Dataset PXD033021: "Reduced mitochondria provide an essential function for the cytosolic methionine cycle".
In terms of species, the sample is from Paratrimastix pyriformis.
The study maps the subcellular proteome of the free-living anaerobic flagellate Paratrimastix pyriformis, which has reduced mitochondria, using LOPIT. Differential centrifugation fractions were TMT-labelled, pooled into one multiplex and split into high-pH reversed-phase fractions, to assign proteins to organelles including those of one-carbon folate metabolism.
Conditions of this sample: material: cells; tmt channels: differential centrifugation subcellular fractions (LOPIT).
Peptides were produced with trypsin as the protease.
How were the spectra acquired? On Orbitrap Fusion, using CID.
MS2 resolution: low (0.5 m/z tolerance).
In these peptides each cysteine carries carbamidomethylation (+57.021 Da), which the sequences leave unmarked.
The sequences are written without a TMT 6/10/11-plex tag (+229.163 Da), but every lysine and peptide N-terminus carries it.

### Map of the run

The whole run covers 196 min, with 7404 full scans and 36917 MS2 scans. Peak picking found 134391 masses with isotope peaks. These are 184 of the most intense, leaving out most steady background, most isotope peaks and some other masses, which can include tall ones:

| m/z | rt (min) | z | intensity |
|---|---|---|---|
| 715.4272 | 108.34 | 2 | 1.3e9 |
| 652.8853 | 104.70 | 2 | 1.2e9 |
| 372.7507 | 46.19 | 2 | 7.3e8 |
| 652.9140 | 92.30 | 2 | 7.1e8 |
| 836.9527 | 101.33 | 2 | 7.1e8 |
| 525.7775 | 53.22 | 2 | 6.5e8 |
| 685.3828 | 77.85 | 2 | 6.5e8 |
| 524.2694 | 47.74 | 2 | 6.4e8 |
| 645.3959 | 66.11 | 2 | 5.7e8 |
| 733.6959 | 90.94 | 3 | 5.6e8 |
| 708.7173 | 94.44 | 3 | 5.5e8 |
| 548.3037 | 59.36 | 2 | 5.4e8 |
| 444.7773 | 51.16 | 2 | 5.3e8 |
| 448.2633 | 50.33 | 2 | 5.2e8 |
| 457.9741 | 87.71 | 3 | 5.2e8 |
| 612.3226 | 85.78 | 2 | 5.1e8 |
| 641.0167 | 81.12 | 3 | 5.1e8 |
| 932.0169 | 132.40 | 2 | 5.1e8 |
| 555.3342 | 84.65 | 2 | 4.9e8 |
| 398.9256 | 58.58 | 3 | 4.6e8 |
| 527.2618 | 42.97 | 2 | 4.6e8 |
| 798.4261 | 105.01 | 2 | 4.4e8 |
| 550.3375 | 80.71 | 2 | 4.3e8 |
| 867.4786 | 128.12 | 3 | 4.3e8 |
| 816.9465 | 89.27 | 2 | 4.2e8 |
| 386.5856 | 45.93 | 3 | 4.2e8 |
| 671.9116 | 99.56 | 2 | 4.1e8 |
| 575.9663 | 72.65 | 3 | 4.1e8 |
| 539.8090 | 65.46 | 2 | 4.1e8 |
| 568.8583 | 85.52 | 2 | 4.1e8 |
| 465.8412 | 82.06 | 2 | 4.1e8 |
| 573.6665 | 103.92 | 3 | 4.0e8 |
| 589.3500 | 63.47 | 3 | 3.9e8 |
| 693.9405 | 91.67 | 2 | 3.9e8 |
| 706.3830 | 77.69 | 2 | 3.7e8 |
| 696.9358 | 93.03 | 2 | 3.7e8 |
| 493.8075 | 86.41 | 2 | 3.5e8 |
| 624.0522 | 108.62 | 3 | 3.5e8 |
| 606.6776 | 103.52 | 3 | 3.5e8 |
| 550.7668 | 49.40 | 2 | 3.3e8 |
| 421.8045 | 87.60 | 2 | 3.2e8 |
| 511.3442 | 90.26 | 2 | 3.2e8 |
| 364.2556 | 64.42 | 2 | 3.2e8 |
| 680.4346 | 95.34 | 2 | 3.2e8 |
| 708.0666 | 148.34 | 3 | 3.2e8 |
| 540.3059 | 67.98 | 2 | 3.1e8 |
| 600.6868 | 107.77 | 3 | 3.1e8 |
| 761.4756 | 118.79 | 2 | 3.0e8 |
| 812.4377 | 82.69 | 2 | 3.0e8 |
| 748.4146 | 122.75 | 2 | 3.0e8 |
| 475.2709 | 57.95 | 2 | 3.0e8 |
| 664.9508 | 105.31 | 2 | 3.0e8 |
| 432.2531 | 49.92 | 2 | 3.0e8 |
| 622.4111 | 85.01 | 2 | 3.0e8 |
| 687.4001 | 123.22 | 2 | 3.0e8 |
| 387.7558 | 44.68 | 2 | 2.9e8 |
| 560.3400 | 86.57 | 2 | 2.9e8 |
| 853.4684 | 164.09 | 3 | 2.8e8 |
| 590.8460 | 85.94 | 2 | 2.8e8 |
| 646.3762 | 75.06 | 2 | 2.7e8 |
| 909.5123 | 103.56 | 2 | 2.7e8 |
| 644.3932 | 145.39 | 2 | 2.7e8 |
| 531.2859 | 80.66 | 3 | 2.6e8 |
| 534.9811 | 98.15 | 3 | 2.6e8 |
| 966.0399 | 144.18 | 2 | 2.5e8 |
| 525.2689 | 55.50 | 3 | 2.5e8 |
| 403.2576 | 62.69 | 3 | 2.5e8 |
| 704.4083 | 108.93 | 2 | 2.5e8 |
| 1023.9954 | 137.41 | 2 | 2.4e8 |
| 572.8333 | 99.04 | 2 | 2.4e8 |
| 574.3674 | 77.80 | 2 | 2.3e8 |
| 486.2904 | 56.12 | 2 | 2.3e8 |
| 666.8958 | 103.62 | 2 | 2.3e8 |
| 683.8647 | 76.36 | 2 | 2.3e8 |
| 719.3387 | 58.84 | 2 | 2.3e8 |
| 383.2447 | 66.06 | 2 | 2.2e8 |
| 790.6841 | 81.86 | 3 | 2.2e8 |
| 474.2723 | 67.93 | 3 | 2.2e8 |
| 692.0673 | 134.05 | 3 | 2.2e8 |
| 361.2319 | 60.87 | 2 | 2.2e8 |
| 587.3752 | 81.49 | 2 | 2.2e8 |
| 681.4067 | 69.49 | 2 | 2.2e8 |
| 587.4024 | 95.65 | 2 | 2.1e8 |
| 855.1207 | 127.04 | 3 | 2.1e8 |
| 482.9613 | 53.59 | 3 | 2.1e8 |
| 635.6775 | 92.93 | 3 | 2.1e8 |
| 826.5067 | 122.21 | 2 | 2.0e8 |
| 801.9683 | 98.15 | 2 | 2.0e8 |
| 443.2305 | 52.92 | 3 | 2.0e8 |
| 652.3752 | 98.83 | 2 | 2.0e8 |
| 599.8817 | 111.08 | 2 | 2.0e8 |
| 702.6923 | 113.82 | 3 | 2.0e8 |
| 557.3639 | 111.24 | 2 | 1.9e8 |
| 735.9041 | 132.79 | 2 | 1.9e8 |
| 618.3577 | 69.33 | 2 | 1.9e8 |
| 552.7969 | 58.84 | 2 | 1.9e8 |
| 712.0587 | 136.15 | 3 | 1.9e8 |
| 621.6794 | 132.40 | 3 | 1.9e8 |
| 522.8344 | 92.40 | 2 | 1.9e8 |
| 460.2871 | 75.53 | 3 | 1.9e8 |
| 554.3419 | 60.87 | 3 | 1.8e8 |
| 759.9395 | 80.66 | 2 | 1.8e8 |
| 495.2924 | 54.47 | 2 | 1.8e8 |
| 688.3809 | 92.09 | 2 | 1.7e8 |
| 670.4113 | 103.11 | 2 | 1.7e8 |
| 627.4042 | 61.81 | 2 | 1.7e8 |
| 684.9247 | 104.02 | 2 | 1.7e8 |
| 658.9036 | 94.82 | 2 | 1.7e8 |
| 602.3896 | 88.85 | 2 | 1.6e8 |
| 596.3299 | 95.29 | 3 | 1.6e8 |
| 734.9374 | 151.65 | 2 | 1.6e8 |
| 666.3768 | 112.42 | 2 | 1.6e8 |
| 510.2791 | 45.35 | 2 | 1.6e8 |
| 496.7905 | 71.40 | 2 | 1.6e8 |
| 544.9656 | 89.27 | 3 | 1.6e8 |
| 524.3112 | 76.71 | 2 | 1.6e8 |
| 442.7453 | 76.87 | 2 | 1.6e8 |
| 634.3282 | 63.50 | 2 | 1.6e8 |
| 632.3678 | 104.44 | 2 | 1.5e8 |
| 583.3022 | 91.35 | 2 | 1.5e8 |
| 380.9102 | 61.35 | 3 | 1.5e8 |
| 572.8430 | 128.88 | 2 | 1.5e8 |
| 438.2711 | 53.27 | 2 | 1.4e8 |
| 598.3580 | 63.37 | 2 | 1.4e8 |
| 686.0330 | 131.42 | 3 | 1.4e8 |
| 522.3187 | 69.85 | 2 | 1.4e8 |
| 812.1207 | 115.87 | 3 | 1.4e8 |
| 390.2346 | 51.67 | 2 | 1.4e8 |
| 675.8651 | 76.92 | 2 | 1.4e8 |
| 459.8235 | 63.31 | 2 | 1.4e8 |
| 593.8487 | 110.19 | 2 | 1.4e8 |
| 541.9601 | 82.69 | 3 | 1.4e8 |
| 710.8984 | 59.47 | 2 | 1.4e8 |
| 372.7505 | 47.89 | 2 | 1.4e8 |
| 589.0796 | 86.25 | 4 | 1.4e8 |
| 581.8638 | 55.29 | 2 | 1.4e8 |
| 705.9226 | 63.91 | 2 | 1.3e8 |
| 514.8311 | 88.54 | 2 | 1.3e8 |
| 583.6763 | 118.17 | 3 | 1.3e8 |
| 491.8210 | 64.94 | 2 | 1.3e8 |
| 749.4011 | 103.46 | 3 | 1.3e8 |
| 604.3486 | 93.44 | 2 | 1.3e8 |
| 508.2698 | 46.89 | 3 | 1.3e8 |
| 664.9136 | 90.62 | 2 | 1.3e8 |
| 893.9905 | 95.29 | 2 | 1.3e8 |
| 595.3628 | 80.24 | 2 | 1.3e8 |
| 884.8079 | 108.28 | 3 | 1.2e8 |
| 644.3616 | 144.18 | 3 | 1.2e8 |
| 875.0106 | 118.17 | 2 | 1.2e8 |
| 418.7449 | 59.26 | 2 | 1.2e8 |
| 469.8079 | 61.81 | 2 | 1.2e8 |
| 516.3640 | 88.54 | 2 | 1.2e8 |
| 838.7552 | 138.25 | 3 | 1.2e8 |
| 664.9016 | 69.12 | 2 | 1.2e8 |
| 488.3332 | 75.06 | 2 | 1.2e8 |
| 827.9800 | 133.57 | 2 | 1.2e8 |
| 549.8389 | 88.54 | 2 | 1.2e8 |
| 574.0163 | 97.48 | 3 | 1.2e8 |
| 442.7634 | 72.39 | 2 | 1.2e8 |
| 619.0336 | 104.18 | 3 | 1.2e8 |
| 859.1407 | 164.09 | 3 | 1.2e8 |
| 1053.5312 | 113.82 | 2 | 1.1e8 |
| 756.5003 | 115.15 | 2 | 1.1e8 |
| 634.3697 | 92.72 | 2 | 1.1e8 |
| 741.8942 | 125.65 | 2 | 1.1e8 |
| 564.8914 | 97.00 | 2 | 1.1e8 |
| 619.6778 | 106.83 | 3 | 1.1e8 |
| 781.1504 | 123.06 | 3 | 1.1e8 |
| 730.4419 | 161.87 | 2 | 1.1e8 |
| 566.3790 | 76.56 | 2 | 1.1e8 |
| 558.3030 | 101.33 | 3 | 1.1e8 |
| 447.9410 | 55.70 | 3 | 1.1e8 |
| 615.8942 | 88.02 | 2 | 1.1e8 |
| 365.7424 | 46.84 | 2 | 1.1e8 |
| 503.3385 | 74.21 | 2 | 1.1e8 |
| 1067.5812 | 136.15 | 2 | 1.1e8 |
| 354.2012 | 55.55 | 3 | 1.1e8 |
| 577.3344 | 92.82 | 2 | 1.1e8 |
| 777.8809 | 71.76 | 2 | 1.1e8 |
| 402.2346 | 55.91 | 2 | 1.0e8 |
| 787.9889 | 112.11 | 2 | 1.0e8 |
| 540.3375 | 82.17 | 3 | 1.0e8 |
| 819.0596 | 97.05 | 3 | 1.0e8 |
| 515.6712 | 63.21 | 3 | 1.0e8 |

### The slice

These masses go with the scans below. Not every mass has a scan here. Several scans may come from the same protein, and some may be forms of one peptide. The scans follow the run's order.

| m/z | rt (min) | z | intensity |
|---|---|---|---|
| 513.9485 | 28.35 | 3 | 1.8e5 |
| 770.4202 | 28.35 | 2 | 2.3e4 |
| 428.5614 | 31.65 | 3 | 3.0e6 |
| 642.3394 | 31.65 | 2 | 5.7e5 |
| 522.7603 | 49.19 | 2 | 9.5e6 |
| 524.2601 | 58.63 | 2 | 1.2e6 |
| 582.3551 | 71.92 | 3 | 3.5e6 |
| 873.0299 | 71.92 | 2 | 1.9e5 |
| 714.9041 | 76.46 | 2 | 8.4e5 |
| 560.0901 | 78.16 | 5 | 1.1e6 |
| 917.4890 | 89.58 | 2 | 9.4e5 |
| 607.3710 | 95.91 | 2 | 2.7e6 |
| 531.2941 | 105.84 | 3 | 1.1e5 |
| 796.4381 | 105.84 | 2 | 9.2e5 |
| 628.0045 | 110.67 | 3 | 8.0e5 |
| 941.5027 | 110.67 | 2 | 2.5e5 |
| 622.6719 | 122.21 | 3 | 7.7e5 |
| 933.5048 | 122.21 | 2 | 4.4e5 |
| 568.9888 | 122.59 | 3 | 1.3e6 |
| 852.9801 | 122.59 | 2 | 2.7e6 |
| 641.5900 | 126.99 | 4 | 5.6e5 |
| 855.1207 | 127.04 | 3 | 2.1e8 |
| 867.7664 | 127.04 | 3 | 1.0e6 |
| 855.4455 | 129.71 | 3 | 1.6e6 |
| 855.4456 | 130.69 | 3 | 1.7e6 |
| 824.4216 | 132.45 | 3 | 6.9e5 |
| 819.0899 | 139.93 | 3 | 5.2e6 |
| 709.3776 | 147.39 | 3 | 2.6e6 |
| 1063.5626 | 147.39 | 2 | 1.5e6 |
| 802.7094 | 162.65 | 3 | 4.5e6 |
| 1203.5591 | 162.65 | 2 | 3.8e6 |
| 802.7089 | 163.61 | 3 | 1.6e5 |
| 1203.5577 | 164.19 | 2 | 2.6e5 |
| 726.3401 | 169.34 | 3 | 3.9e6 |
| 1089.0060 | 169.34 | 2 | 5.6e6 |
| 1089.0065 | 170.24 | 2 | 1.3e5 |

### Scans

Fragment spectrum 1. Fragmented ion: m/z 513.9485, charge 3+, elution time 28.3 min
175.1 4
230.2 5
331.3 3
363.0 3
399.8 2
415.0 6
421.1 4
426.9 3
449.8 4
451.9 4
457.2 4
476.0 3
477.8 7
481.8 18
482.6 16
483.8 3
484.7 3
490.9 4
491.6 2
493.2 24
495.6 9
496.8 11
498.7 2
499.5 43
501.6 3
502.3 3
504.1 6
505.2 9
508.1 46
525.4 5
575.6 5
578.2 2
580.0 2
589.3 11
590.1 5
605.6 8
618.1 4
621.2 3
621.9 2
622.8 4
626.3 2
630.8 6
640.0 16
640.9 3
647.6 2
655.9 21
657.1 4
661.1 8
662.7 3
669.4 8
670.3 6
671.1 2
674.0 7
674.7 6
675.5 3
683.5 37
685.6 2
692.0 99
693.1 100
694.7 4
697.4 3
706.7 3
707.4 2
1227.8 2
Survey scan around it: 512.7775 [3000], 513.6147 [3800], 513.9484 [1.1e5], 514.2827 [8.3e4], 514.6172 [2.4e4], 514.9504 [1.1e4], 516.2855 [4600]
Sequences that fit: {"TGCGKSQTSR": "95%"}
From: Cobalamin synthesis protein P47K (PAPYR_6463, A0ABQ8UME8)
Assignments:
175.1 y1
331.3 b1
481.8 b5(2+)
496.8 y7(2+)
508.1 parent-18(3+)
525.4 b6(2+)
578.2 y5
589.3 b7(2+)
605.6 y9(2+)
640.0 b8(2+)
683.5 b9(2+)

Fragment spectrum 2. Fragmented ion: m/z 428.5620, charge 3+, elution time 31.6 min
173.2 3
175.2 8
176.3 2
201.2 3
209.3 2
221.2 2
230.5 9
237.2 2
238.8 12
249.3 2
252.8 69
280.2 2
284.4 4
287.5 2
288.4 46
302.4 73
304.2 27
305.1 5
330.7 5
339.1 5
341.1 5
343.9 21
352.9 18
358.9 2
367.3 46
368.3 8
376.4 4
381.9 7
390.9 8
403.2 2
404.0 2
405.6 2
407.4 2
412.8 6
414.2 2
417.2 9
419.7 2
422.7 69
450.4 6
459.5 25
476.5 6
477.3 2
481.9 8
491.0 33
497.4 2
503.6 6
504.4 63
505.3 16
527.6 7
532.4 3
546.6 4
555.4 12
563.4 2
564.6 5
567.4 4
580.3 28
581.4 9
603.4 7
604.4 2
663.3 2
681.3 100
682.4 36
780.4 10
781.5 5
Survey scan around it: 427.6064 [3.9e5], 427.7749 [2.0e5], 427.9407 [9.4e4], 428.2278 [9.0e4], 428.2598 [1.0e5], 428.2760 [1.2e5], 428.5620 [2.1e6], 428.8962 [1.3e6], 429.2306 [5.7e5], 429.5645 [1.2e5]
Sequences that fit: {"HHVTFEER": "99%"}
From: Cobalamin synthesis protein P47K (PAPYR_6463, A0ABQ8UME8)
Assignments:
175.2 y1
252.8 b2(2+)
302.4 b3(2+)
304.2 y2
343.9 b4-18(2+)
352.9 b4(2+)
367.3 b1
368.3 b1 13C
390.9 y6(2+)
417.2 b5-18(2+)
422.7 parent-18(3+)
459.5 y7(2+)
491.0 b6(2+)
504.4 b2
505.3 b2 13C
555.4 b7(2+)
580.3 y4
581.4 y4 13C
603.4 b3
604.4 b3 13C
681.3 y5
682.4 y5 13C
780.4 y6
781.5 y6 13C

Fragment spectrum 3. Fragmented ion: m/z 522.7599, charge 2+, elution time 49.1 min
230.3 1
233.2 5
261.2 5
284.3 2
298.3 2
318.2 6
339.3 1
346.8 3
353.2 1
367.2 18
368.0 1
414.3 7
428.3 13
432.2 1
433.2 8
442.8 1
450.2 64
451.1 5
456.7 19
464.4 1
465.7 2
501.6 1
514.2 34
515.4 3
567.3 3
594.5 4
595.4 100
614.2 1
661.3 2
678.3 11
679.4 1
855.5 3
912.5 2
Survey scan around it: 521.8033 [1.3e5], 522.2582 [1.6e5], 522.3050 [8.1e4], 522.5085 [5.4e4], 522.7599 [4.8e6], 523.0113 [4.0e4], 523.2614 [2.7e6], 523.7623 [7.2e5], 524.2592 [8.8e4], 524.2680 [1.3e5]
Sequences that fit: {"HPMPYGN": "99%"}
From: Cobalamin synthesis protein P47K (PAPYR_6463, A0ABQ8UME8)
Assignments:
339.3 a1
346.8 b4(2+)
353.2 y3
367.2 b1
368.0 b1 13C
428.3 b5(2+)
433.2 y4-17
450.2 y4
451.1 y4 13C
456.7 b6(2+)
464.4 b2
514.2 parent-18(2+)
567.3 a3
595.4 b3
678.3 y6
679.4 y6 13C
855.5 b5
912.5 b6

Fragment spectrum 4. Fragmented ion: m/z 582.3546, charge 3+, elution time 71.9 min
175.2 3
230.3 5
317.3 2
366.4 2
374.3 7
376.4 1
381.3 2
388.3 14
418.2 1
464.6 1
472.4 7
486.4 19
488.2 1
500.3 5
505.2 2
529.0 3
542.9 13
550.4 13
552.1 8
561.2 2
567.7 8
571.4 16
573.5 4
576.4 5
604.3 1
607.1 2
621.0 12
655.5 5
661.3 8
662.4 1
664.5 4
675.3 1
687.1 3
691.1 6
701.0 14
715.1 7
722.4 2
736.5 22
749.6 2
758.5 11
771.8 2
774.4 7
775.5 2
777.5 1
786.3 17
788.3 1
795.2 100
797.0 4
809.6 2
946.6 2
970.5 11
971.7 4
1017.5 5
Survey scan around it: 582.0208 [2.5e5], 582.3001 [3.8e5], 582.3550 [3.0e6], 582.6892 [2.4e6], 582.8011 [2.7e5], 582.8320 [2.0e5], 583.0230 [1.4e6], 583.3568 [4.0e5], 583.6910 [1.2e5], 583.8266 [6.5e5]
Sequences that fit: {"STKPVIGVCAVR": "99%"}
From: Cobalamin synthesis protein P47K (PAPYR_6463, A0ABQ8UME8)
Assignments:
175.2 y1
505.2 y4
542.9 b6(2+)
571.4 b7(2+)
621.0 b8(2+)
661.3 y6
662.4 y6 13C
664.5 y10(2+)
701.0 b9(2+)
715.1 y11(2+)
736.5 b10(2+)
758.5 b3-17
774.4 y7
786.3 b11(2+)
970.5 y9

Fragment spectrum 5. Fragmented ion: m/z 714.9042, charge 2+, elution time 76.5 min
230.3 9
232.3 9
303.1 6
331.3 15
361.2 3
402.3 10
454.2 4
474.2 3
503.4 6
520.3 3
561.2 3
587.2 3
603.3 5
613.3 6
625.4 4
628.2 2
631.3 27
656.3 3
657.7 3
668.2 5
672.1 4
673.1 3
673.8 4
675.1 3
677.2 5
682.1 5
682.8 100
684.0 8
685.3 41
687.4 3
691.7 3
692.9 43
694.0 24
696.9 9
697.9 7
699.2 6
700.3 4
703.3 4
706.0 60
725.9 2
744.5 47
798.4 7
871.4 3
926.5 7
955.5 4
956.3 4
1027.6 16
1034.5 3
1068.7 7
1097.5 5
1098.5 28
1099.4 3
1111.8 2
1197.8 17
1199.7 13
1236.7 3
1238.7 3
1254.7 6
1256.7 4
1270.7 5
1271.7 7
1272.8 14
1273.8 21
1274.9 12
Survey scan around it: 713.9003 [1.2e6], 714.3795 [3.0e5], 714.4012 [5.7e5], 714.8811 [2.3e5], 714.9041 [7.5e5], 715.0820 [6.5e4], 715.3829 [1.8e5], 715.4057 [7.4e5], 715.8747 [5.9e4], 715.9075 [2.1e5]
Sequences that fit: {"TATQIPNIEGR": "99%"}
From: Cobalamin synthesis protein P47K (PAPYR_6463, A0ABQ8UME8)
Assignments:
232.3 y2
303.1 a1
331.3 b1
361.2 y3
402.3 b2
474.2 y4
503.4 b3
603.3 a4
613.3 b4-18
631.3 b4
685.3 y6
706.0 parent-18(2+)
744.5 b5
798.4 y7
926.5 y8
955.5 b7
1027.6 y9
1068.7 b8
1098.5 y10
1099.4 y10 13C
1197.8 b9
1236.7 b10-18
1254.7 b10

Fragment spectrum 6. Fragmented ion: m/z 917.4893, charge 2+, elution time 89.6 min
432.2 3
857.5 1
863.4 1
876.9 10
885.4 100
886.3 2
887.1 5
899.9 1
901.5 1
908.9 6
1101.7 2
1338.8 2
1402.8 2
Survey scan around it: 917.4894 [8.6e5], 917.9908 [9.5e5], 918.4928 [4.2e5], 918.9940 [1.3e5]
Sequences that fit: {"SDLNNQTVM(ox)IIANR": "60%"}
From: Cobalamin synthesis protein P47K (PAPYR_6463, A0ABQ8UME8), if the peptide is right
Assignments:
432.2 b2
901.5 b6
1101.7 b8
1402.8 y12

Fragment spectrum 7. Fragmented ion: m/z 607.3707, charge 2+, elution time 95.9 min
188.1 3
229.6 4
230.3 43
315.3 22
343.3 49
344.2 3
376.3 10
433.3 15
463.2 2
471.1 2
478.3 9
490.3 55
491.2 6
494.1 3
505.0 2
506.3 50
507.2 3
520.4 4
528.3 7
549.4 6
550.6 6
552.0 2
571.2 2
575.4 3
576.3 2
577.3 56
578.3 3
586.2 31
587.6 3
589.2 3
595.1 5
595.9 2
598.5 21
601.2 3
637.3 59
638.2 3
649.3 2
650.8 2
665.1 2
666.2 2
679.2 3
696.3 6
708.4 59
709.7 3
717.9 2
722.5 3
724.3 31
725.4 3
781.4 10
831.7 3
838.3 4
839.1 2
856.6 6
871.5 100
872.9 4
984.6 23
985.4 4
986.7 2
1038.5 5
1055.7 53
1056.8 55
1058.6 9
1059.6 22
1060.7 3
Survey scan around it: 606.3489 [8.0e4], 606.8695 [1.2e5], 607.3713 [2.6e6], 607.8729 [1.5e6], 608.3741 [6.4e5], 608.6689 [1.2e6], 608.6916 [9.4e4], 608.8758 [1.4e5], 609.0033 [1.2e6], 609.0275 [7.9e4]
Sequences that fit: {"LYAFGGK": "99%"}
From: Uncharacterized protein (PAPYR_9311, A0ABQ8U8N2)
Assignments:
315.3 a1
343.3 b1
376.3 y1
433.3 y2
478.3 a2
490.3 y3
491.2 y3 13C
506.3 b2
507.2 b2 13C
549.4 a3
577.3 b3
578.3 b3 13C
598.5 parent-18(2+)
637.3 y4
638.2 y4 13C
708.4 y5
724.3 b4
725.4 b4 13C
781.4 b5
871.5 y6

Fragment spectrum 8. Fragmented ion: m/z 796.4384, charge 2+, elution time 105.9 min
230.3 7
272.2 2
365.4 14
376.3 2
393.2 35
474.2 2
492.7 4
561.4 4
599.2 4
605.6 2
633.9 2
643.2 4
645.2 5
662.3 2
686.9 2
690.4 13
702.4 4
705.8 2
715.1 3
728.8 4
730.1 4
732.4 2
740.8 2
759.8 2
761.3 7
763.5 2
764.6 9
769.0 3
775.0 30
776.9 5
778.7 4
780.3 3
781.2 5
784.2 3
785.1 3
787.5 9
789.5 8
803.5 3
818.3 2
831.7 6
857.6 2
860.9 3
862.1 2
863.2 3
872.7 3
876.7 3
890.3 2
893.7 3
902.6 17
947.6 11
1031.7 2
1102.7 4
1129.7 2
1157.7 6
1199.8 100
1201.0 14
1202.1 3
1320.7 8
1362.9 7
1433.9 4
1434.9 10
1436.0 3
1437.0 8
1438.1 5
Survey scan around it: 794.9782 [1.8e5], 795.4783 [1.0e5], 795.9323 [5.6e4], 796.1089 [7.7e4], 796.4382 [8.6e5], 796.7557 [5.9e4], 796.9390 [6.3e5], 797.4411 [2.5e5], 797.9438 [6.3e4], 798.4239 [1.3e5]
Sequences that fit: {"YPAELSGPLYPR": "99%"}
From: Cobalamin synthesis protein P47K (PAPYR_6463, A0ABQ8UME8)
Assignments:
272.2 y2
365.4 a1
393.2 b1
561.4 b3
690.4 b4
702.4 y6
787.5 parent-18(2+)
789.5 y7
803.5 b5
902.6 y8
947.6 b7
1031.7 y9
1102.7 y10
1129.7 a9
1157.7 b9
1199.8 y11
1320.7 b10

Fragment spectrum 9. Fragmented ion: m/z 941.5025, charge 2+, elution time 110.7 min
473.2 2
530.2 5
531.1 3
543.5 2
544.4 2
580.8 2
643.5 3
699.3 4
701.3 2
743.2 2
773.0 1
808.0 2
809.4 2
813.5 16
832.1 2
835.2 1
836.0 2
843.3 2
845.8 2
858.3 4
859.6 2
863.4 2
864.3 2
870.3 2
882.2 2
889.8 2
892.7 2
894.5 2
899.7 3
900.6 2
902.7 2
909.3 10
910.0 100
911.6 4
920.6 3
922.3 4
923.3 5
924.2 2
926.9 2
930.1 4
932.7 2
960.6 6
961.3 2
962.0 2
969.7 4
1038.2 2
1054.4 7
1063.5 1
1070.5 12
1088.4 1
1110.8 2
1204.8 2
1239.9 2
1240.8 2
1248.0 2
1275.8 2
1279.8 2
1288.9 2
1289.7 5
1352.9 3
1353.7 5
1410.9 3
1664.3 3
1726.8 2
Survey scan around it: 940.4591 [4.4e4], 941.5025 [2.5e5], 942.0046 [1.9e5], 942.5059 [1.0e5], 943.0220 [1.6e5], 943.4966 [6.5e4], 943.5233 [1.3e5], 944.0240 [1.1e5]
Sequences that fit: {"CM(ox)AAGADFGLLGPK": "90%"}
From: Cobalamin synthesis protein P47K (PAPYR_6463, A0ABQ8UME8)
Assignments:
473.2 y2
530.2 y3
643.5 y4
813.5 y6
922.3 b7
932.7 parent-18(2+)
960.6 y7

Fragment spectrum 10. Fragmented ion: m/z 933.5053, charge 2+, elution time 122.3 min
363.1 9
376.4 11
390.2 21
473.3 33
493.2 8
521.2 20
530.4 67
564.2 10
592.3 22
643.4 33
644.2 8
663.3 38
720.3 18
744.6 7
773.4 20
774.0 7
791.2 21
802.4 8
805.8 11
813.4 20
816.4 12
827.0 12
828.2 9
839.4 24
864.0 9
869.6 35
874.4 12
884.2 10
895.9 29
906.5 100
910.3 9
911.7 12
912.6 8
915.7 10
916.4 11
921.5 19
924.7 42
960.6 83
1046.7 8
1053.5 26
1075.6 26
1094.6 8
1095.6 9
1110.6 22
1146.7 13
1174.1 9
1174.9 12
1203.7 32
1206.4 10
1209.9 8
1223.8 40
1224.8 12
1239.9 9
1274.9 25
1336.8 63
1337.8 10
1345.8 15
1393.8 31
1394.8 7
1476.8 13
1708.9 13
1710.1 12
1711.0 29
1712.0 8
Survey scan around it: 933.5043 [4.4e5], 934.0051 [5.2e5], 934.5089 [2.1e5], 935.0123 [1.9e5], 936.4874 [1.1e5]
Relative to scan 9, the neutral mass is about 15.99 Da lighter. Recurring here: that scan's y2, y3, y4, y6 and y7. Shifted by that mass: scan 9's b7 to 906.5.
Sequences that fit: {"CMAAGADFGLLGPK": "99%"}
From: Cobalamin synthesis protein P47K (PAPYR_6463, A0ABQ8UME8)
Assignments:
376.4 y1
390.2 b1
473.3 y2
493.2 a2
521.2 b2
530.4 y3
564.2 a3
592.3 b3
643.4 y4
644.2 y4 13C
663.3 b4
720.3 b5
773.4 b6-18
791.2 b6
813.4 y6
906.5 b7
924.7 parent-18(2+)
960.6 y7
1053.5 b8
1075.6 y8
1110.6 b9
1146.7 y9
1203.7 y10
1274.9 y11
1336.8 b11
1337.8 b11 13C
1345.8 y12
1393.8 b12
1394.8 b12 13C
1476.8 y13

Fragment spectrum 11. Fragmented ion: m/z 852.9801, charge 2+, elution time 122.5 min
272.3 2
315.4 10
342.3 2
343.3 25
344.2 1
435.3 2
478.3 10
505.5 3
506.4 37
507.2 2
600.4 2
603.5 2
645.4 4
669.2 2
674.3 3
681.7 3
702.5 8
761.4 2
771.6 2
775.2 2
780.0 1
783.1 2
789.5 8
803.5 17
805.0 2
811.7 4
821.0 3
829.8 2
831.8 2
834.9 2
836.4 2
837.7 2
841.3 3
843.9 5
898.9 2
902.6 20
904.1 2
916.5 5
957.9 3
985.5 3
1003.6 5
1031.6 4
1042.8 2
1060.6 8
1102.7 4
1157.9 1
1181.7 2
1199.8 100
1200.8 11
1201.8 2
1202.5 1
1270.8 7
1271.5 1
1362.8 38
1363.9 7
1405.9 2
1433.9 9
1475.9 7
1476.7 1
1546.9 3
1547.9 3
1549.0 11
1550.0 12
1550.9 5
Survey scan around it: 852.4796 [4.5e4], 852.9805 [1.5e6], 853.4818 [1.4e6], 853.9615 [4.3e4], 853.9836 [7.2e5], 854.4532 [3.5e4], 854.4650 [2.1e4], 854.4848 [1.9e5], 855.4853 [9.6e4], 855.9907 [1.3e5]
Relative to scan 8, this peptide measures about 113.08 Da heavier. Shared peaks include scan 8's y6, y7, y8, y9, y10 and y11. Shifted by that mass: that scan's b1 to 506.4 (b2 here), b3 to 674.3 (b4 here), b4 to 803.5 (b5 here), b5 to 916.5 (b6 here), b7 to 1060.6 (b8 here).
Sequences that fit: {"LYPAELSGPLYPR": "99%"}
From: Cobalamin synthesis protein P47K (PAPYR_6463, A0ABQ8UME8)
Assignments:
315.4 a1
343.3 b1
435.3 y3
478.3 a2
506.4 b2
507.2 b2 13C
645.4 y5
674.3 b4
702.5 y6
789.5 y7
803.5 b5
843.9 parent-18(2+)
902.6 y8
916.5 b6
985.5 b7-18
1003.6 b7
1031.6 y9
1060.6 b8
1102.7 y10
1199.8 y11
1200.8 y11 13C
1270.8 b10
1362.8 y12
1363.9 y12 13C
1433.9 b11

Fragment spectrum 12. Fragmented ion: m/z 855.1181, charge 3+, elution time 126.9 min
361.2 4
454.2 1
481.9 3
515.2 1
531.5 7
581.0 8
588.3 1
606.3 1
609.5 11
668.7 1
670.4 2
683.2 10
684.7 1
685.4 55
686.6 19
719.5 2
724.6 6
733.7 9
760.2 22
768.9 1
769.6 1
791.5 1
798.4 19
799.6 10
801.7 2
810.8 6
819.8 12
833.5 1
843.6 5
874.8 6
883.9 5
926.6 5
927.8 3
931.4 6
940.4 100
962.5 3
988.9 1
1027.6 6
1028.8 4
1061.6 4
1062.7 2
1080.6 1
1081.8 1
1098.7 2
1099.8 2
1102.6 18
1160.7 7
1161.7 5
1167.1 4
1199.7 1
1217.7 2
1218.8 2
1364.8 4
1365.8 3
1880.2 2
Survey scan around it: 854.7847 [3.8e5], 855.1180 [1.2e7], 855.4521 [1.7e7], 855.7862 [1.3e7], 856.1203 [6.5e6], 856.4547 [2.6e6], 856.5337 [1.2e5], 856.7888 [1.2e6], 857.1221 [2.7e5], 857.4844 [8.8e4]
Against scan 5, this peptide measures about 1134.54 Da heavier. The peaks in common include scan 5's y3, y6, y7, y8, y9 and y10.
Sequences that fit: {"QSPQYEVVGFTATQIPNIEGR": "99%"}
From: Cobalamin synthesis protein P47K (PAPYR_6463, A0ABQ8UME8)
Assignments:
361.2 y3
481.9 b6(2+)
531.5 b7(2+)
581.0 b8(2+)
588.3 y5
609.5 b9(2+)
670.4 b4
683.2 b10(2+)
685.4 y6
686.6 y6 13C
724.6 b11-18(2+)
733.7 b11(2+)
760.2 b12-18(2+)
798.4 y7
799.6 y7 13C
819.8 b13(2+)
833.5 b5
926.6 y8
940.4 b15(2+)
962.5 b6
1027.6 y9
1028.8 y9 13C
1061.6 b7
1062.7 b7 13C
1098.7 y10
1099.8 y10 13C
1160.7 b8
1161.7 b8 13C
1217.7 b9
1218.8 b9 13C
1364.8 b10
1365.8 b10 13C

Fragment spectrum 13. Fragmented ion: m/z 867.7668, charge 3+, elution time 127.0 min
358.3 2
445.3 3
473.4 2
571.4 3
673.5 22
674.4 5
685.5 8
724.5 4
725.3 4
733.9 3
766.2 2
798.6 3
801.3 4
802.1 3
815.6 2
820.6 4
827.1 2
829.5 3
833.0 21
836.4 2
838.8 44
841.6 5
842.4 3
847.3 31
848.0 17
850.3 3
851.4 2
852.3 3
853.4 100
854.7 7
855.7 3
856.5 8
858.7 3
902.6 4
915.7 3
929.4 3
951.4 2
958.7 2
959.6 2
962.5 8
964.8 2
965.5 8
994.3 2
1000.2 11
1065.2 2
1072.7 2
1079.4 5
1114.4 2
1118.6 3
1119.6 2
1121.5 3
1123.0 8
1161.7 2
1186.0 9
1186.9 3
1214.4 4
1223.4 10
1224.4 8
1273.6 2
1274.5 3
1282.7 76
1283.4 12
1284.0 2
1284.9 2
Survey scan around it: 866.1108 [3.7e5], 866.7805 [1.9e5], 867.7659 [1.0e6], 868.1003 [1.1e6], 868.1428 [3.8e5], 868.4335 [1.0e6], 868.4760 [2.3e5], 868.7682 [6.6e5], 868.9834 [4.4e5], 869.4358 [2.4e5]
Sequences that fit: {"QSPQYEVVGFTATQIPNIEGR and a calcium ion in place of two protons (+37.947 Da), position not fixed by the fragments": "40%"}
From: Cobalamin synthesis protein P47K (PAPYR_6463, A0ABQ8UME8), if the peptide is right
Assignments:
673.5 y12(2+)
801.3 y15(2+)
833.0 b5
838.8 b13(2+)
1000.2 b6
1186.0 b19(2+)

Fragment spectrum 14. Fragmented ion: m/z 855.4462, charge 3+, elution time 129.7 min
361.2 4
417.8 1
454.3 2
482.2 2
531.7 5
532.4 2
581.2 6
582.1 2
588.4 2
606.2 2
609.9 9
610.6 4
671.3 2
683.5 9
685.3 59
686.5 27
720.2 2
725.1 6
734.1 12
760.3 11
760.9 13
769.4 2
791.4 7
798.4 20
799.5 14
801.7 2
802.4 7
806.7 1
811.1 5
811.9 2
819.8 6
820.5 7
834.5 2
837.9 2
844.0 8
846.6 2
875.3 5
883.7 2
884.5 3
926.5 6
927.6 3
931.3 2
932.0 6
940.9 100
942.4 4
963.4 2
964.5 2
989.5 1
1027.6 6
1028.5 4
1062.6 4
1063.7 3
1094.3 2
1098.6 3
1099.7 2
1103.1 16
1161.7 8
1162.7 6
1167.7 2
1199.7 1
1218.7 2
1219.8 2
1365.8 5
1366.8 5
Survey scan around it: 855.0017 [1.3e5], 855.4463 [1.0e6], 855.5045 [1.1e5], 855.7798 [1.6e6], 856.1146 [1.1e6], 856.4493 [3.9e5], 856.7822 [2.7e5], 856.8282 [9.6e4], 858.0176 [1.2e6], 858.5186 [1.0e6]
Compared with scan 12, the neutral mass is about 0.98 Da heavier. The peaks in common include scan 12's b11(2+), b15(2+), y3, y6, y7, y8, y9 and y10.
Sequences that fit: {"Q(deam)SPQYEVVGFTATQIPNIEGR": "60%", "QSPQ(deam)YEVVGFTATQIPNIEGR": "35%"}
Localization is not certain.
From: Cobalamin synthesis protein P47K (PAPYR_6463, A0ABQ8UME8)
Assignments for the first candidate:
361.2 y3
609.9 b9(2+)
683.5 b10(2+)
685.3 y6
734.1 b11(2+)
760.3 b12-18(2+)
769.4 b12(2+)
798.4 y7
801.7 y15(2+)
811.1 b13-18(2+)
834.5 b5
926.5 y8
927.6 y8 13C
940.9 b15(2+)
963.4 b6
964.5 b6 13C
1027.6 y9
1028.5 y9 13C
1062.6 b7
1063.7 b7 13C
1098.6 y10
1099.7 y10 13C
1161.7 b8
1162.7 b8 13C
1199.7 y11
1218.7 b9
1219.8 b9 13C
1365.8 b10
1366.8 b10 13C

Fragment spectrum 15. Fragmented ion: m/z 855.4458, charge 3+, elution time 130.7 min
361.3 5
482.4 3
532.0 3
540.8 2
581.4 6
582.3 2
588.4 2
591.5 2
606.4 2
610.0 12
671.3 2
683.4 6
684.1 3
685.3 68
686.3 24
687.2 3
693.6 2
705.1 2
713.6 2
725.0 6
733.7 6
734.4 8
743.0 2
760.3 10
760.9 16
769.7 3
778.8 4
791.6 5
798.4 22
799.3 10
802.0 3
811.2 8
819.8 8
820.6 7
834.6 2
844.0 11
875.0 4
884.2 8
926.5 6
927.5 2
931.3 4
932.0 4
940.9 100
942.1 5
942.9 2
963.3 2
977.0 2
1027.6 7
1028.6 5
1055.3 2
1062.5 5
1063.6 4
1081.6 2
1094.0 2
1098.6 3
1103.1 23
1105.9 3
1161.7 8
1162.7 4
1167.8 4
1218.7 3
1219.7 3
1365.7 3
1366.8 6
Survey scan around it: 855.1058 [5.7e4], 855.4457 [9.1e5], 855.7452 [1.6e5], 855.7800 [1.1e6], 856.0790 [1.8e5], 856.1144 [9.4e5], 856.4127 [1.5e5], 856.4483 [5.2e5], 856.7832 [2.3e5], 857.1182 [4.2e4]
Relative to scan 12, this peptide measures about 0.98 Da heavier. Shared peaks include that scan's b15(2+), y3, y5, y6, y7, y8, y9 and y10.
Sequences that fit: {"Q(deam)SPQYEVVGFTATQIPNIEGR": "60%", "QSPQ(deam)YEVVGFTATQIPNIEGR": "35%"}
Localization is not certain.
From: Cobalamin synthesis protein P47K (PAPYR_6463, A0ABQ8UME8)
Assignments for the first candidate:
361.3 y3
588.4 y5
610.0 b9(2+)
671.3 b4
683.4 b10(2+)
685.3 y6
686.3 y6 13C
760.3 b12-18(2+)
798.4 y7
799.3 y7 13C
811.2 b13-18(2+)
926.5 y8
927.5 y8 13C
940.9 b15(2+)
1027.6 y9
1028.6 y9 13C
1062.5 b7
1063.6 b7 13C
1098.6 y10
1161.7 b8
1162.7 b8 13C
1218.7 b9
1219.7 b9 13C
1365.7 b10

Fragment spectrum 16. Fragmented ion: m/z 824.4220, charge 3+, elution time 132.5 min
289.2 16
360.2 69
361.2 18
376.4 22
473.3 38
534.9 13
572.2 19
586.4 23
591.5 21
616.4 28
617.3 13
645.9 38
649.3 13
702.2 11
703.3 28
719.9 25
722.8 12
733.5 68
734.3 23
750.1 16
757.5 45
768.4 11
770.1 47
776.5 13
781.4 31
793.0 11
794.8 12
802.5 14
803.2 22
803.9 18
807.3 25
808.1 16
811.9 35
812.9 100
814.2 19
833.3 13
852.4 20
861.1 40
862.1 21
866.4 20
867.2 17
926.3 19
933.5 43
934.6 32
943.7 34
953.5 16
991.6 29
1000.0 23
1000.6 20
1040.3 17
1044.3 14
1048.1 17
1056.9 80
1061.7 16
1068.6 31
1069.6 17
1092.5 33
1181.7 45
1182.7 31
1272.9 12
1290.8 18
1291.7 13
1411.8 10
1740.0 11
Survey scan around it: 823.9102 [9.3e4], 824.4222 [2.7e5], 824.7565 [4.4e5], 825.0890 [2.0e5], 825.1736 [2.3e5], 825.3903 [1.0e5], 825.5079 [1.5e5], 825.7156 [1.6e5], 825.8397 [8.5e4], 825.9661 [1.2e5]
Sequences that fit: {"CILSYSDLN(deam)NQTVM(ox)IIANR": "65%", "CILSYSDLNN(deam)QTVM(ox)IIANR": "30%"}
Localization is not certain.
From: Cobalamin synthesis protein P47K (PAPYR_6463, A0ABQ8UME8)
Assignments for the first candidate:
289.2 y2
360.2 y3
361.2 y3 13C
473.3 y4
534.9 b7(2+)
586.4 y5
591.5 b8(2+)
616.4 b3
617.3 b3 13C
645.9 y11(2+)
649.3 b9(2+)
702.2 y12(2+)
703.3 b4
733.5 y6
734.3 y6 13C
770.1 b11(2+)
803.2 y14(2+)
861.1 b13-18(2+)
866.4 b5
933.5 y8
934.6 y8 13C
943.7 b14(2+)
953.5 b6
1000.0 b15(2+)
1056.9 b16(2+)
1061.7 y9
1068.6 b7
1069.6 b7 13C
1092.5 b17(2+)
1181.7 b8
1182.7 b8 13C
1290.8 y11
1291.7 y11 13C

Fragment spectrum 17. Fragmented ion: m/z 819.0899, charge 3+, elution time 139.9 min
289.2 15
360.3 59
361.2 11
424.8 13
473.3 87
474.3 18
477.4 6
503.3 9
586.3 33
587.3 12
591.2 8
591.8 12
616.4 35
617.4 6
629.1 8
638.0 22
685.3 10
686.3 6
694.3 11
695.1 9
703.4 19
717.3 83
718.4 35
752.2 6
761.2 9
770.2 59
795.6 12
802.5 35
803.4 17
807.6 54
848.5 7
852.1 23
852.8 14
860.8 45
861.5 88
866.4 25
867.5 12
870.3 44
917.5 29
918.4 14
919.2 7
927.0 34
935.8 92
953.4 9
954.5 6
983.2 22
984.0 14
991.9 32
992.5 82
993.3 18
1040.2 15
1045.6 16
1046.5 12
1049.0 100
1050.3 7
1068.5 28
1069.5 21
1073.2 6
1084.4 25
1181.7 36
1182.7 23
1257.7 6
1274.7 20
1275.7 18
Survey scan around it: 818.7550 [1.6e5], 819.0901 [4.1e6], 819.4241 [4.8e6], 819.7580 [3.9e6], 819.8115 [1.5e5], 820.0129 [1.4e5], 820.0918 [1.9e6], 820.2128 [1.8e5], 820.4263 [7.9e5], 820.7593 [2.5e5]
Sequences that fit: {"CILSYSDLNNQ(deam)TVMIIANR": "40%", "CILSYSDLNN(deam)QTVMIIANR": "30%", "CILSYSDLN(deam)NQTVMIIANR": "25%"}
Localization is not certain.
From: Cobalamin synthesis protein P47K (PAPYR_6463, A0ABQ8UME8)
Assignments for the first candidate:
289.2 y2
360.3 y3
361.2 y3 13C
473.3 y4
474.3 y4 13C
477.4 b6(2+)
503.3 b2
586.3 y5
587.3 y5 13C
616.4 b3
617.4 b3 13C
629.1 y11-18(2+)
638.0 y11(2+)
685.3 b4-18 or y12-18(2+)
694.3 y12(2+)
703.4 b4
717.3 y6
718.4 y6 13C
752.2 y13(2+)
770.2 b11(2+)
795.6 y14(2+)
848.5 b5-18
866.4 b5
867.5 b5 13C
870.3 b13(2+)
917.5 y8
918.4 y8 13C
935.8 b14(2+)
953.4 b6
954.5 b6 13C
983.2 b15-18(2+)
991.9 b15(2+)
1049.0 b16(2+)
1068.5 b7
1069.5 b7 13C
1084.4 b17(2+)
1181.7 b8
1182.7 b8 13C
1257.7 y11-17
1274.7 y11
1275.7 y11 13C

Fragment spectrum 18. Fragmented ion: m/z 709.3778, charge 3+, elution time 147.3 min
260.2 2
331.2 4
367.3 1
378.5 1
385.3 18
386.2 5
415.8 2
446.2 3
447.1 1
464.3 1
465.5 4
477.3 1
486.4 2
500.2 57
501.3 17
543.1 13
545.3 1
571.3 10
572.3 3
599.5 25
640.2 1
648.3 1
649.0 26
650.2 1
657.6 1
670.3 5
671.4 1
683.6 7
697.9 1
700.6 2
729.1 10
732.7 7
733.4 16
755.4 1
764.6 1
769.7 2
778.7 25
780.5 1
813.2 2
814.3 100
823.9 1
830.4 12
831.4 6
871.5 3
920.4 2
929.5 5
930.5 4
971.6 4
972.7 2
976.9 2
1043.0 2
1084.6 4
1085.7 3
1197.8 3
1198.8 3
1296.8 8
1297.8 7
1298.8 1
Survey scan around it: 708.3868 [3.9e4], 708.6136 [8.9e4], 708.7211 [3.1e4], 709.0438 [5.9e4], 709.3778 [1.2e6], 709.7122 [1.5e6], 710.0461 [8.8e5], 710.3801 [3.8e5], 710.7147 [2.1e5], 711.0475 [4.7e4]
Sequences that fit: {"SFYQTDLLVCVADPLR": "99%"}
From: Cobalamin synthesis protein P47K (PAPYR_6463, A0ABQ8UME8)
Assignments:
385.3 y3
386.2 y3 13C
464.3 b2
465.5 y8(2+)
500.2 y4
501.3 y4 13C
543.1 b7(2+)
571.3 y5
572.3 y5 13C
599.5 b8(2+)
649.0 b9(2+)
670.3 y6
671.4 y6 13C
729.1 b10(2+)
778.7 b11(2+)
814.3 b12(2+)
830.4 y7
831.4 y7 13C
871.5 b13(2+)
929.5 y8
930.5 y8 13C
971.6 b6
972.7 b6 13C
1084.6 b7
1085.7 b7 13C
1197.8 b8
1198.8 b8 13C
1296.8 b9
1297.8 b9 13C

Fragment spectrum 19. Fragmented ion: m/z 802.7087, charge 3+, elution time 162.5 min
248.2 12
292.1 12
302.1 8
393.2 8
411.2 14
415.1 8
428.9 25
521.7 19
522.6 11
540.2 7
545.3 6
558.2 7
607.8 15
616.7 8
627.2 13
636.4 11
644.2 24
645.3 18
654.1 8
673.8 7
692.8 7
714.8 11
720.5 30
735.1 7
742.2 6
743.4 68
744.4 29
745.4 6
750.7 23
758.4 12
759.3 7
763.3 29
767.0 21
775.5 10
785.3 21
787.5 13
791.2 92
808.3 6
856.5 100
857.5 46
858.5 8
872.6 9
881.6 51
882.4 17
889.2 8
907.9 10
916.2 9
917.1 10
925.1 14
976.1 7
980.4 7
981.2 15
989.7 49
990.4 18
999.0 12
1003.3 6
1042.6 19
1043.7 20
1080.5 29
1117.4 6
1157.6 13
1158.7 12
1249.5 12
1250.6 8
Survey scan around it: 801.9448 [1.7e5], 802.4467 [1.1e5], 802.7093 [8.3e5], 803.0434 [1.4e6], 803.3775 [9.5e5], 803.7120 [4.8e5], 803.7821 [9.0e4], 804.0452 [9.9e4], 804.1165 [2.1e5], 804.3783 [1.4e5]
Sequences that fit: {"EADVVIWDGGNNDFSFYQT": "99%"}
From: Cobalamin synthesis protein P47K (PAPYR_6463, A0ABQ8UME8)
Assignments:
248.2 y2
393.2 y3-18
411.2 y3
540.2 y4-18
545.3 b3
558.2 y4
607.8 b9(2+)
627.2 y5-18 or b10-18(2+)
636.4 b10(2+)
644.2 b4
645.3 y5
673.8 y12-18(2+)
743.4 b5
744.4 b5 13C
750.7 b12(2+)
808.3 b13(2+)
856.5 b6
857.5 b6 13C
872.6 b14-18(2+)
881.6 b14(2+)
925.1 b15(2+)
989.7 b16-18(2+)
1003.3 y8-18
1042.6 b7
1080.5 b17(2+)
1117.4 y9-18
1157.6 b8
1249.5 y11
1250.6 y11 13C

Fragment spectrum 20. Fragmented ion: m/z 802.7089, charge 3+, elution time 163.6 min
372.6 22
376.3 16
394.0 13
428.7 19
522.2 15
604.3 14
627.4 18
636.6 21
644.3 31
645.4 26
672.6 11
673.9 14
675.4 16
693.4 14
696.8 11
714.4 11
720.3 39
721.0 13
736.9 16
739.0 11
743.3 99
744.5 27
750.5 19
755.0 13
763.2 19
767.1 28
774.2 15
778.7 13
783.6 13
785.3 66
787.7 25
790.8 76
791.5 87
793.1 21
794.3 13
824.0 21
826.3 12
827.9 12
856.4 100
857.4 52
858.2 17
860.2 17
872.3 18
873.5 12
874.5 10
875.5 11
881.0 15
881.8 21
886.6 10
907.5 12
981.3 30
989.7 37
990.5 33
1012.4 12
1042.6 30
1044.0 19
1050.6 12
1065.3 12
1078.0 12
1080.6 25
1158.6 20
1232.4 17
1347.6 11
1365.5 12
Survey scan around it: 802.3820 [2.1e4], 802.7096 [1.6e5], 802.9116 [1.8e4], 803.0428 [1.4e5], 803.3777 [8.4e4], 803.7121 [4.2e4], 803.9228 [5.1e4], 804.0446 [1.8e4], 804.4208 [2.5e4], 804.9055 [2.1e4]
Same precursor as scan 19. Recurring here: that scan's b4, b5, b6, b7, b10(2+) and b12(2+).
Sequences that fit: {"EADVVIWDGGNNDFSFYQT": "90%"}
From: Cobalamin synthesis protein P47K (PAPYR_6463, A0ABQ8UME8)
Assignments:
636.6 b10(2+)
644.3 b4
693.4 b11(2+)
743.3 b5
750.5 b12(2+)
856.4 b6
857.4 b6 13C
907.5 y7
989.7 b16-18(2+)
1042.6 b7

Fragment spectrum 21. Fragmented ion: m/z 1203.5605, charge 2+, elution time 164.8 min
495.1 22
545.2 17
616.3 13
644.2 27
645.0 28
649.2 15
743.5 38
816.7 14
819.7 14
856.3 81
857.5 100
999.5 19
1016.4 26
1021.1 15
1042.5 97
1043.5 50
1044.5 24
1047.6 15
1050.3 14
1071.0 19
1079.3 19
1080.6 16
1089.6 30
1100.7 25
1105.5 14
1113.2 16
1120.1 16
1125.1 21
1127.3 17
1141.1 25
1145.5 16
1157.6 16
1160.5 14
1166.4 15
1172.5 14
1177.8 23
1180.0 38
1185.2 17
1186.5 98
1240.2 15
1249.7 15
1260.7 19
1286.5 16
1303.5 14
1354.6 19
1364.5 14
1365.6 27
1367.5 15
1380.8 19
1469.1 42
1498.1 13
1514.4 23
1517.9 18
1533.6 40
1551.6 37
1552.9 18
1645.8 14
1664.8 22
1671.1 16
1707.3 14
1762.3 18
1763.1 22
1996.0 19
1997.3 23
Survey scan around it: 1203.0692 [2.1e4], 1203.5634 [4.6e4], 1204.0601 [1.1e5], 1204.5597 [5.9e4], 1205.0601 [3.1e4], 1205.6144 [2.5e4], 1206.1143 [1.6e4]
The same neutral mass as scan 20, in a different charge state. Recurring here: that scan's b4, b5, b6 and b7.
Sequences that fit: {"EADVVIWDGGNNDFSFYQT": "99%"}
From: Cobalamin synthesis protein P47K (PAPYR_6463, A0ABQ8UME8)
Assignments:
545.2 b3
616.3 a4
644.2 b4
645.0 y5
743.5 b5
856.3 b6
1021.1 y8
1042.5 b7
1043.5 b7 13C
1157.6 b8
1364.5 y12
1367.5 b11-18
1996.0 b16

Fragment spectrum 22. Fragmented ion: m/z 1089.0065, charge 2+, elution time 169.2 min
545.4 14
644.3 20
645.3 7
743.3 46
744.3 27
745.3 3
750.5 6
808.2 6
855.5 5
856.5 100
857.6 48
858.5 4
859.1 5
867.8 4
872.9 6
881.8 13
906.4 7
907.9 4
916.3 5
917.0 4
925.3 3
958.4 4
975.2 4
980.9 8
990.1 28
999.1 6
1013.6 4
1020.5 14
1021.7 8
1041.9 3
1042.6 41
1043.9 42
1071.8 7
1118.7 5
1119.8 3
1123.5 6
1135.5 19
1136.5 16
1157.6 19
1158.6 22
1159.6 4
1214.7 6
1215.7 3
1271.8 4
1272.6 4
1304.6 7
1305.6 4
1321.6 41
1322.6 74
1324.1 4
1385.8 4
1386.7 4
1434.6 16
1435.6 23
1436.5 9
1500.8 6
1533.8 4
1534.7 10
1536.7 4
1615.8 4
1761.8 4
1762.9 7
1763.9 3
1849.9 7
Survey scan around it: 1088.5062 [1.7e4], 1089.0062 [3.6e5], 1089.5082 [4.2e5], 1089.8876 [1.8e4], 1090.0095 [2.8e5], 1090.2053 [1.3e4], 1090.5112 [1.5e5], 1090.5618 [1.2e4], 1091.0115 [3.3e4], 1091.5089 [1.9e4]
Compared with scan 19, this peptide measures about 229.11 Da lighter. The peaks in common include that scan's b3, b4, b5, b6, b7 and b8. Shifted by that mass: that scan's y11 to 1020.5 (y9 here).
Sequences that fit: {"EADVVIWDGGNNDFSFY": "99%"}
From: Cobalamin synthesis protein P47K (PAPYR_6463, A0ABQ8UME8)
Assignments:
545.4 b3
644.3 b4
645.3 b4 13C
743.3 b5
744.3 b5 13C
856.5 b6
857.6 b6 13C
906.4 y7
1020.5 y9
1021.7 y9 13C
1042.6 b7
1135.5 y10
1136.5 y10 13C
1157.6 b8
1214.7 b9
1215.7 b9 13C
1321.6 y11
1385.8 b11
1386.7 b11 13C
1434.6 y12
1533.8 y13
1761.8 b14

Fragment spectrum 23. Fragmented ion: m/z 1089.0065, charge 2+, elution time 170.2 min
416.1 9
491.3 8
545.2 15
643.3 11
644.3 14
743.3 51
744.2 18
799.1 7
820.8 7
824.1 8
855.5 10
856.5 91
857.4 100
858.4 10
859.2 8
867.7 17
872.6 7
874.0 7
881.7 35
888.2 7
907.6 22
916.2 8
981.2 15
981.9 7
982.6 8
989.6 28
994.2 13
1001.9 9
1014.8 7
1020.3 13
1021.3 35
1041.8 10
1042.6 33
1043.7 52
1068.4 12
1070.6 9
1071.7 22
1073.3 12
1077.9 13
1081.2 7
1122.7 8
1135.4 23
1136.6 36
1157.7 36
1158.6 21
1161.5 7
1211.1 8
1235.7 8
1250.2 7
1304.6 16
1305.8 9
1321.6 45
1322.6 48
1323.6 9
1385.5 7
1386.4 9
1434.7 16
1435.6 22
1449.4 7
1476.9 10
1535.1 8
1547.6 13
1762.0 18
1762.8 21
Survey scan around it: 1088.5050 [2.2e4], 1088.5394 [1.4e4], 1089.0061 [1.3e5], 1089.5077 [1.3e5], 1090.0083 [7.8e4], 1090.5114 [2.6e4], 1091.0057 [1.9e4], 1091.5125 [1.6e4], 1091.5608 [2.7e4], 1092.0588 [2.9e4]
The same precursor as scan 22. Recurring here: that scan's b7, b8, b11, b14, y9, y10, y11 and y12.
Sequences that fit: {"EADVVIWDGGNNDFSFY": "99%"}
From: Cobalamin synthesis protein P47K (PAPYR_6463, A0ABQ8UME8)
Assignments:
416.1 y3
545.2 b3
644.3 b4
743.3 b5
744.2 b5 13C
856.5 b6
888.2 y7-18
1014.8 a7
1020.3 y9
1042.6 b7
1135.4 y10
1157.7 b8
1158.6 b8 13C
1304.6 y11-17
1305.8 y11-17 13C
1321.6 y11
1385.5 b11
1434.7 y12
1762.0 b14
1762.8 b14 13C

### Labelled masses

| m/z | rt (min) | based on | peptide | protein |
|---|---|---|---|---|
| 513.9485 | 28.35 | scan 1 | TGCGKSQTSR | Cobalamin synthesis protein P47K (A0ABQ8UME8) |
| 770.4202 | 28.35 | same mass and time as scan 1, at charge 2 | TGCGKSQTSR | Cobalamin synthesis protein P47K (A0ABQ8UME8) |
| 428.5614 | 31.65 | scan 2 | HHVTFEER | Cobalamin synthesis protein P47K (A0ABQ8UME8) |
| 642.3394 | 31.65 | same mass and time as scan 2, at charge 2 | HHVTFEER | Cobalamin synthesis protein P47K (A0ABQ8UME8) |
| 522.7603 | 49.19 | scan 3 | HPMPYGN | Cobalamin synthesis protein P47K (A0ABQ8UME8) |
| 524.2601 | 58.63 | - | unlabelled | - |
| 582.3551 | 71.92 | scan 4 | STKPVIGVCAVR | Cobalamin synthesis protein P47K (A0ABQ8UME8) |
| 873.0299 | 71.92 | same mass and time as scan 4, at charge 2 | STKPVIGVCAVR | Cobalamin synthesis protein P47K (A0ABQ8UME8) |
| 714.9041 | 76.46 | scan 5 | TATQIPNIEGR | Cobalamin synthesis protein P47K (A0ABQ8UME8) |
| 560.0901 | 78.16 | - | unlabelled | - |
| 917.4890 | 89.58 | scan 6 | SDLNNQTVM(ox)IIANR (uncertain) | Cobalamin synthesis protein P47K (A0ABQ8UME8), if the peptide is right |
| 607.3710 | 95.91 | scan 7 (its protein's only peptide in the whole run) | LYAFGGK | Uncharacterized protein (A0ABQ8U8N2) (rests on one peptide) |
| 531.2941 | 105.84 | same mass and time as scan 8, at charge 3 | YPAELSGPLYPR | Cobalamin synthesis protein P47K (A0ABQ8UME8) |
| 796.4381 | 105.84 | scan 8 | YPAELSGPLYPR | Cobalamin synthesis protein P47K (A0ABQ8UME8) |
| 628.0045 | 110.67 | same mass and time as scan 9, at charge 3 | CM(ox)AAGADFGLLGPK | Cobalamin synthesis protein P47K (A0ABQ8UME8) |
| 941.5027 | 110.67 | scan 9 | CM(ox)AAGADFGLLGPK | Cobalamin synthesis protein P47K (A0ABQ8UME8) |
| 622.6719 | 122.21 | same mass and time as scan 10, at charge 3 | CMAAGADFGLLGPK | Cobalamin synthesis protein P47K (A0ABQ8UME8) |
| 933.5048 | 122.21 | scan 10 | CMAAGADFGLLGPK | Cobalamin synthesis protein P47K (A0ABQ8UME8) |
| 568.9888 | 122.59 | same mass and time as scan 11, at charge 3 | LYPAELSGPLYPR | Cobalamin synthesis protein P47K (A0ABQ8UME8) |
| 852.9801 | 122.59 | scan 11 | LYPAELSGPLYPR | Cobalamin synthesis protein P47K (A0ABQ8UME8) |
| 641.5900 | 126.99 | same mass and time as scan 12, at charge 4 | QSPQYEVVGFTATQIPNIEGR | Cobalamin synthesis protein P47K (A0ABQ8UME8) |
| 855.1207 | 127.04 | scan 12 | QSPQYEVVGFTATQIPNIEGR | Cobalamin synthesis protein P47K (A0ABQ8UME8) |
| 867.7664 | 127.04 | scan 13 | QSPQYEVVGFTATQIPNIEGR plus a calcium ion in place of two protons (+37.947 Da), site not determined (only a guess) | Cobalamin synthesis protein P47K (A0ABQ8UME8), if the peptide is right |
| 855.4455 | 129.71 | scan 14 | Q(deam)SPQYEVVGFTATQIPNIEGR (site uncertain) | Cobalamin synthesis protein P47K (A0ABQ8UME8) |
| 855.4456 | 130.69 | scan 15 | Q(deam)SPQYEVVGFTATQIPNIEGR (site uncertain) | Cobalamin synthesis protein P47K (A0ABQ8UME8) |
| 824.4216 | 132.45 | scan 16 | CILSYSDLN(deam)NQTVM(ox)IIANR (site uncertain) | Cobalamin synthesis protein P47K (A0ABQ8UME8) |
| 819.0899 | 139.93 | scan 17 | CILSYSDLNNQ(deam)TVMIIANR (site uncertain) | Cobalamin synthesis protein P47K (A0ABQ8UME8) |
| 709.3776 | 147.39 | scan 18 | SFYQTDLLVCVADPLR | Cobalamin synthesis protein P47K (A0ABQ8UME8) |
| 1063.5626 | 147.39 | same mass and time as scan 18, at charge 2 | SFYQTDLLVCVADPLR | Cobalamin synthesis protein P47K (A0ABQ8UME8) |
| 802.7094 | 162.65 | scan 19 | EADVVIWDGGNNDFSFYQT | Cobalamin synthesis protein P47K (A0ABQ8UME8) |
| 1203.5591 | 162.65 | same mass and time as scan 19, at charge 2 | EADVVIWDGGNNDFSFYQT | Cobalamin synthesis protein P47K (A0ABQ8UME8) |
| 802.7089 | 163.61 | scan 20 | EADVVIWDGGNNDFSFYQT | Cobalamin synthesis protein P47K (A0ABQ8UME8) |
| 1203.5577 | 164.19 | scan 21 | EADVVIWDGGNNDFSFYQT | Cobalamin synthesis protein P47K (A0ABQ8UME8) |
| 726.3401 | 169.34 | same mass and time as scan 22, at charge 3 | EADVVIWDGGNNDFSFY | Cobalamin synthesis protein P47K (A0ABQ8UME8) |
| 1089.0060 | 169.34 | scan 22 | EADVVIWDGGNNDFSFY | Cobalamin synthesis protein P47K (A0ABQ8UME8) |
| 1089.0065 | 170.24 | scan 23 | EADVVIWDGGNNDFSFY | Cobalamin synthesis protein P47K (A0ABQ8UME8) |

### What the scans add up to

- Scans 1, 2, 3, 4, 5, 8, 9, 10, 11, 12, 14, 15, 16, 17, 18, 19, 20, 21, 22 and 23: 13 peptides of Cobalamin synthesis protein P47K (PAPYR_6463, A0ABQ8UME8). These scans cover residues 586-619, 641-673, 679-700, 718-724, 742-749 and 778-807 of its 1007 residues. Scans 6 and 13 may belong here too.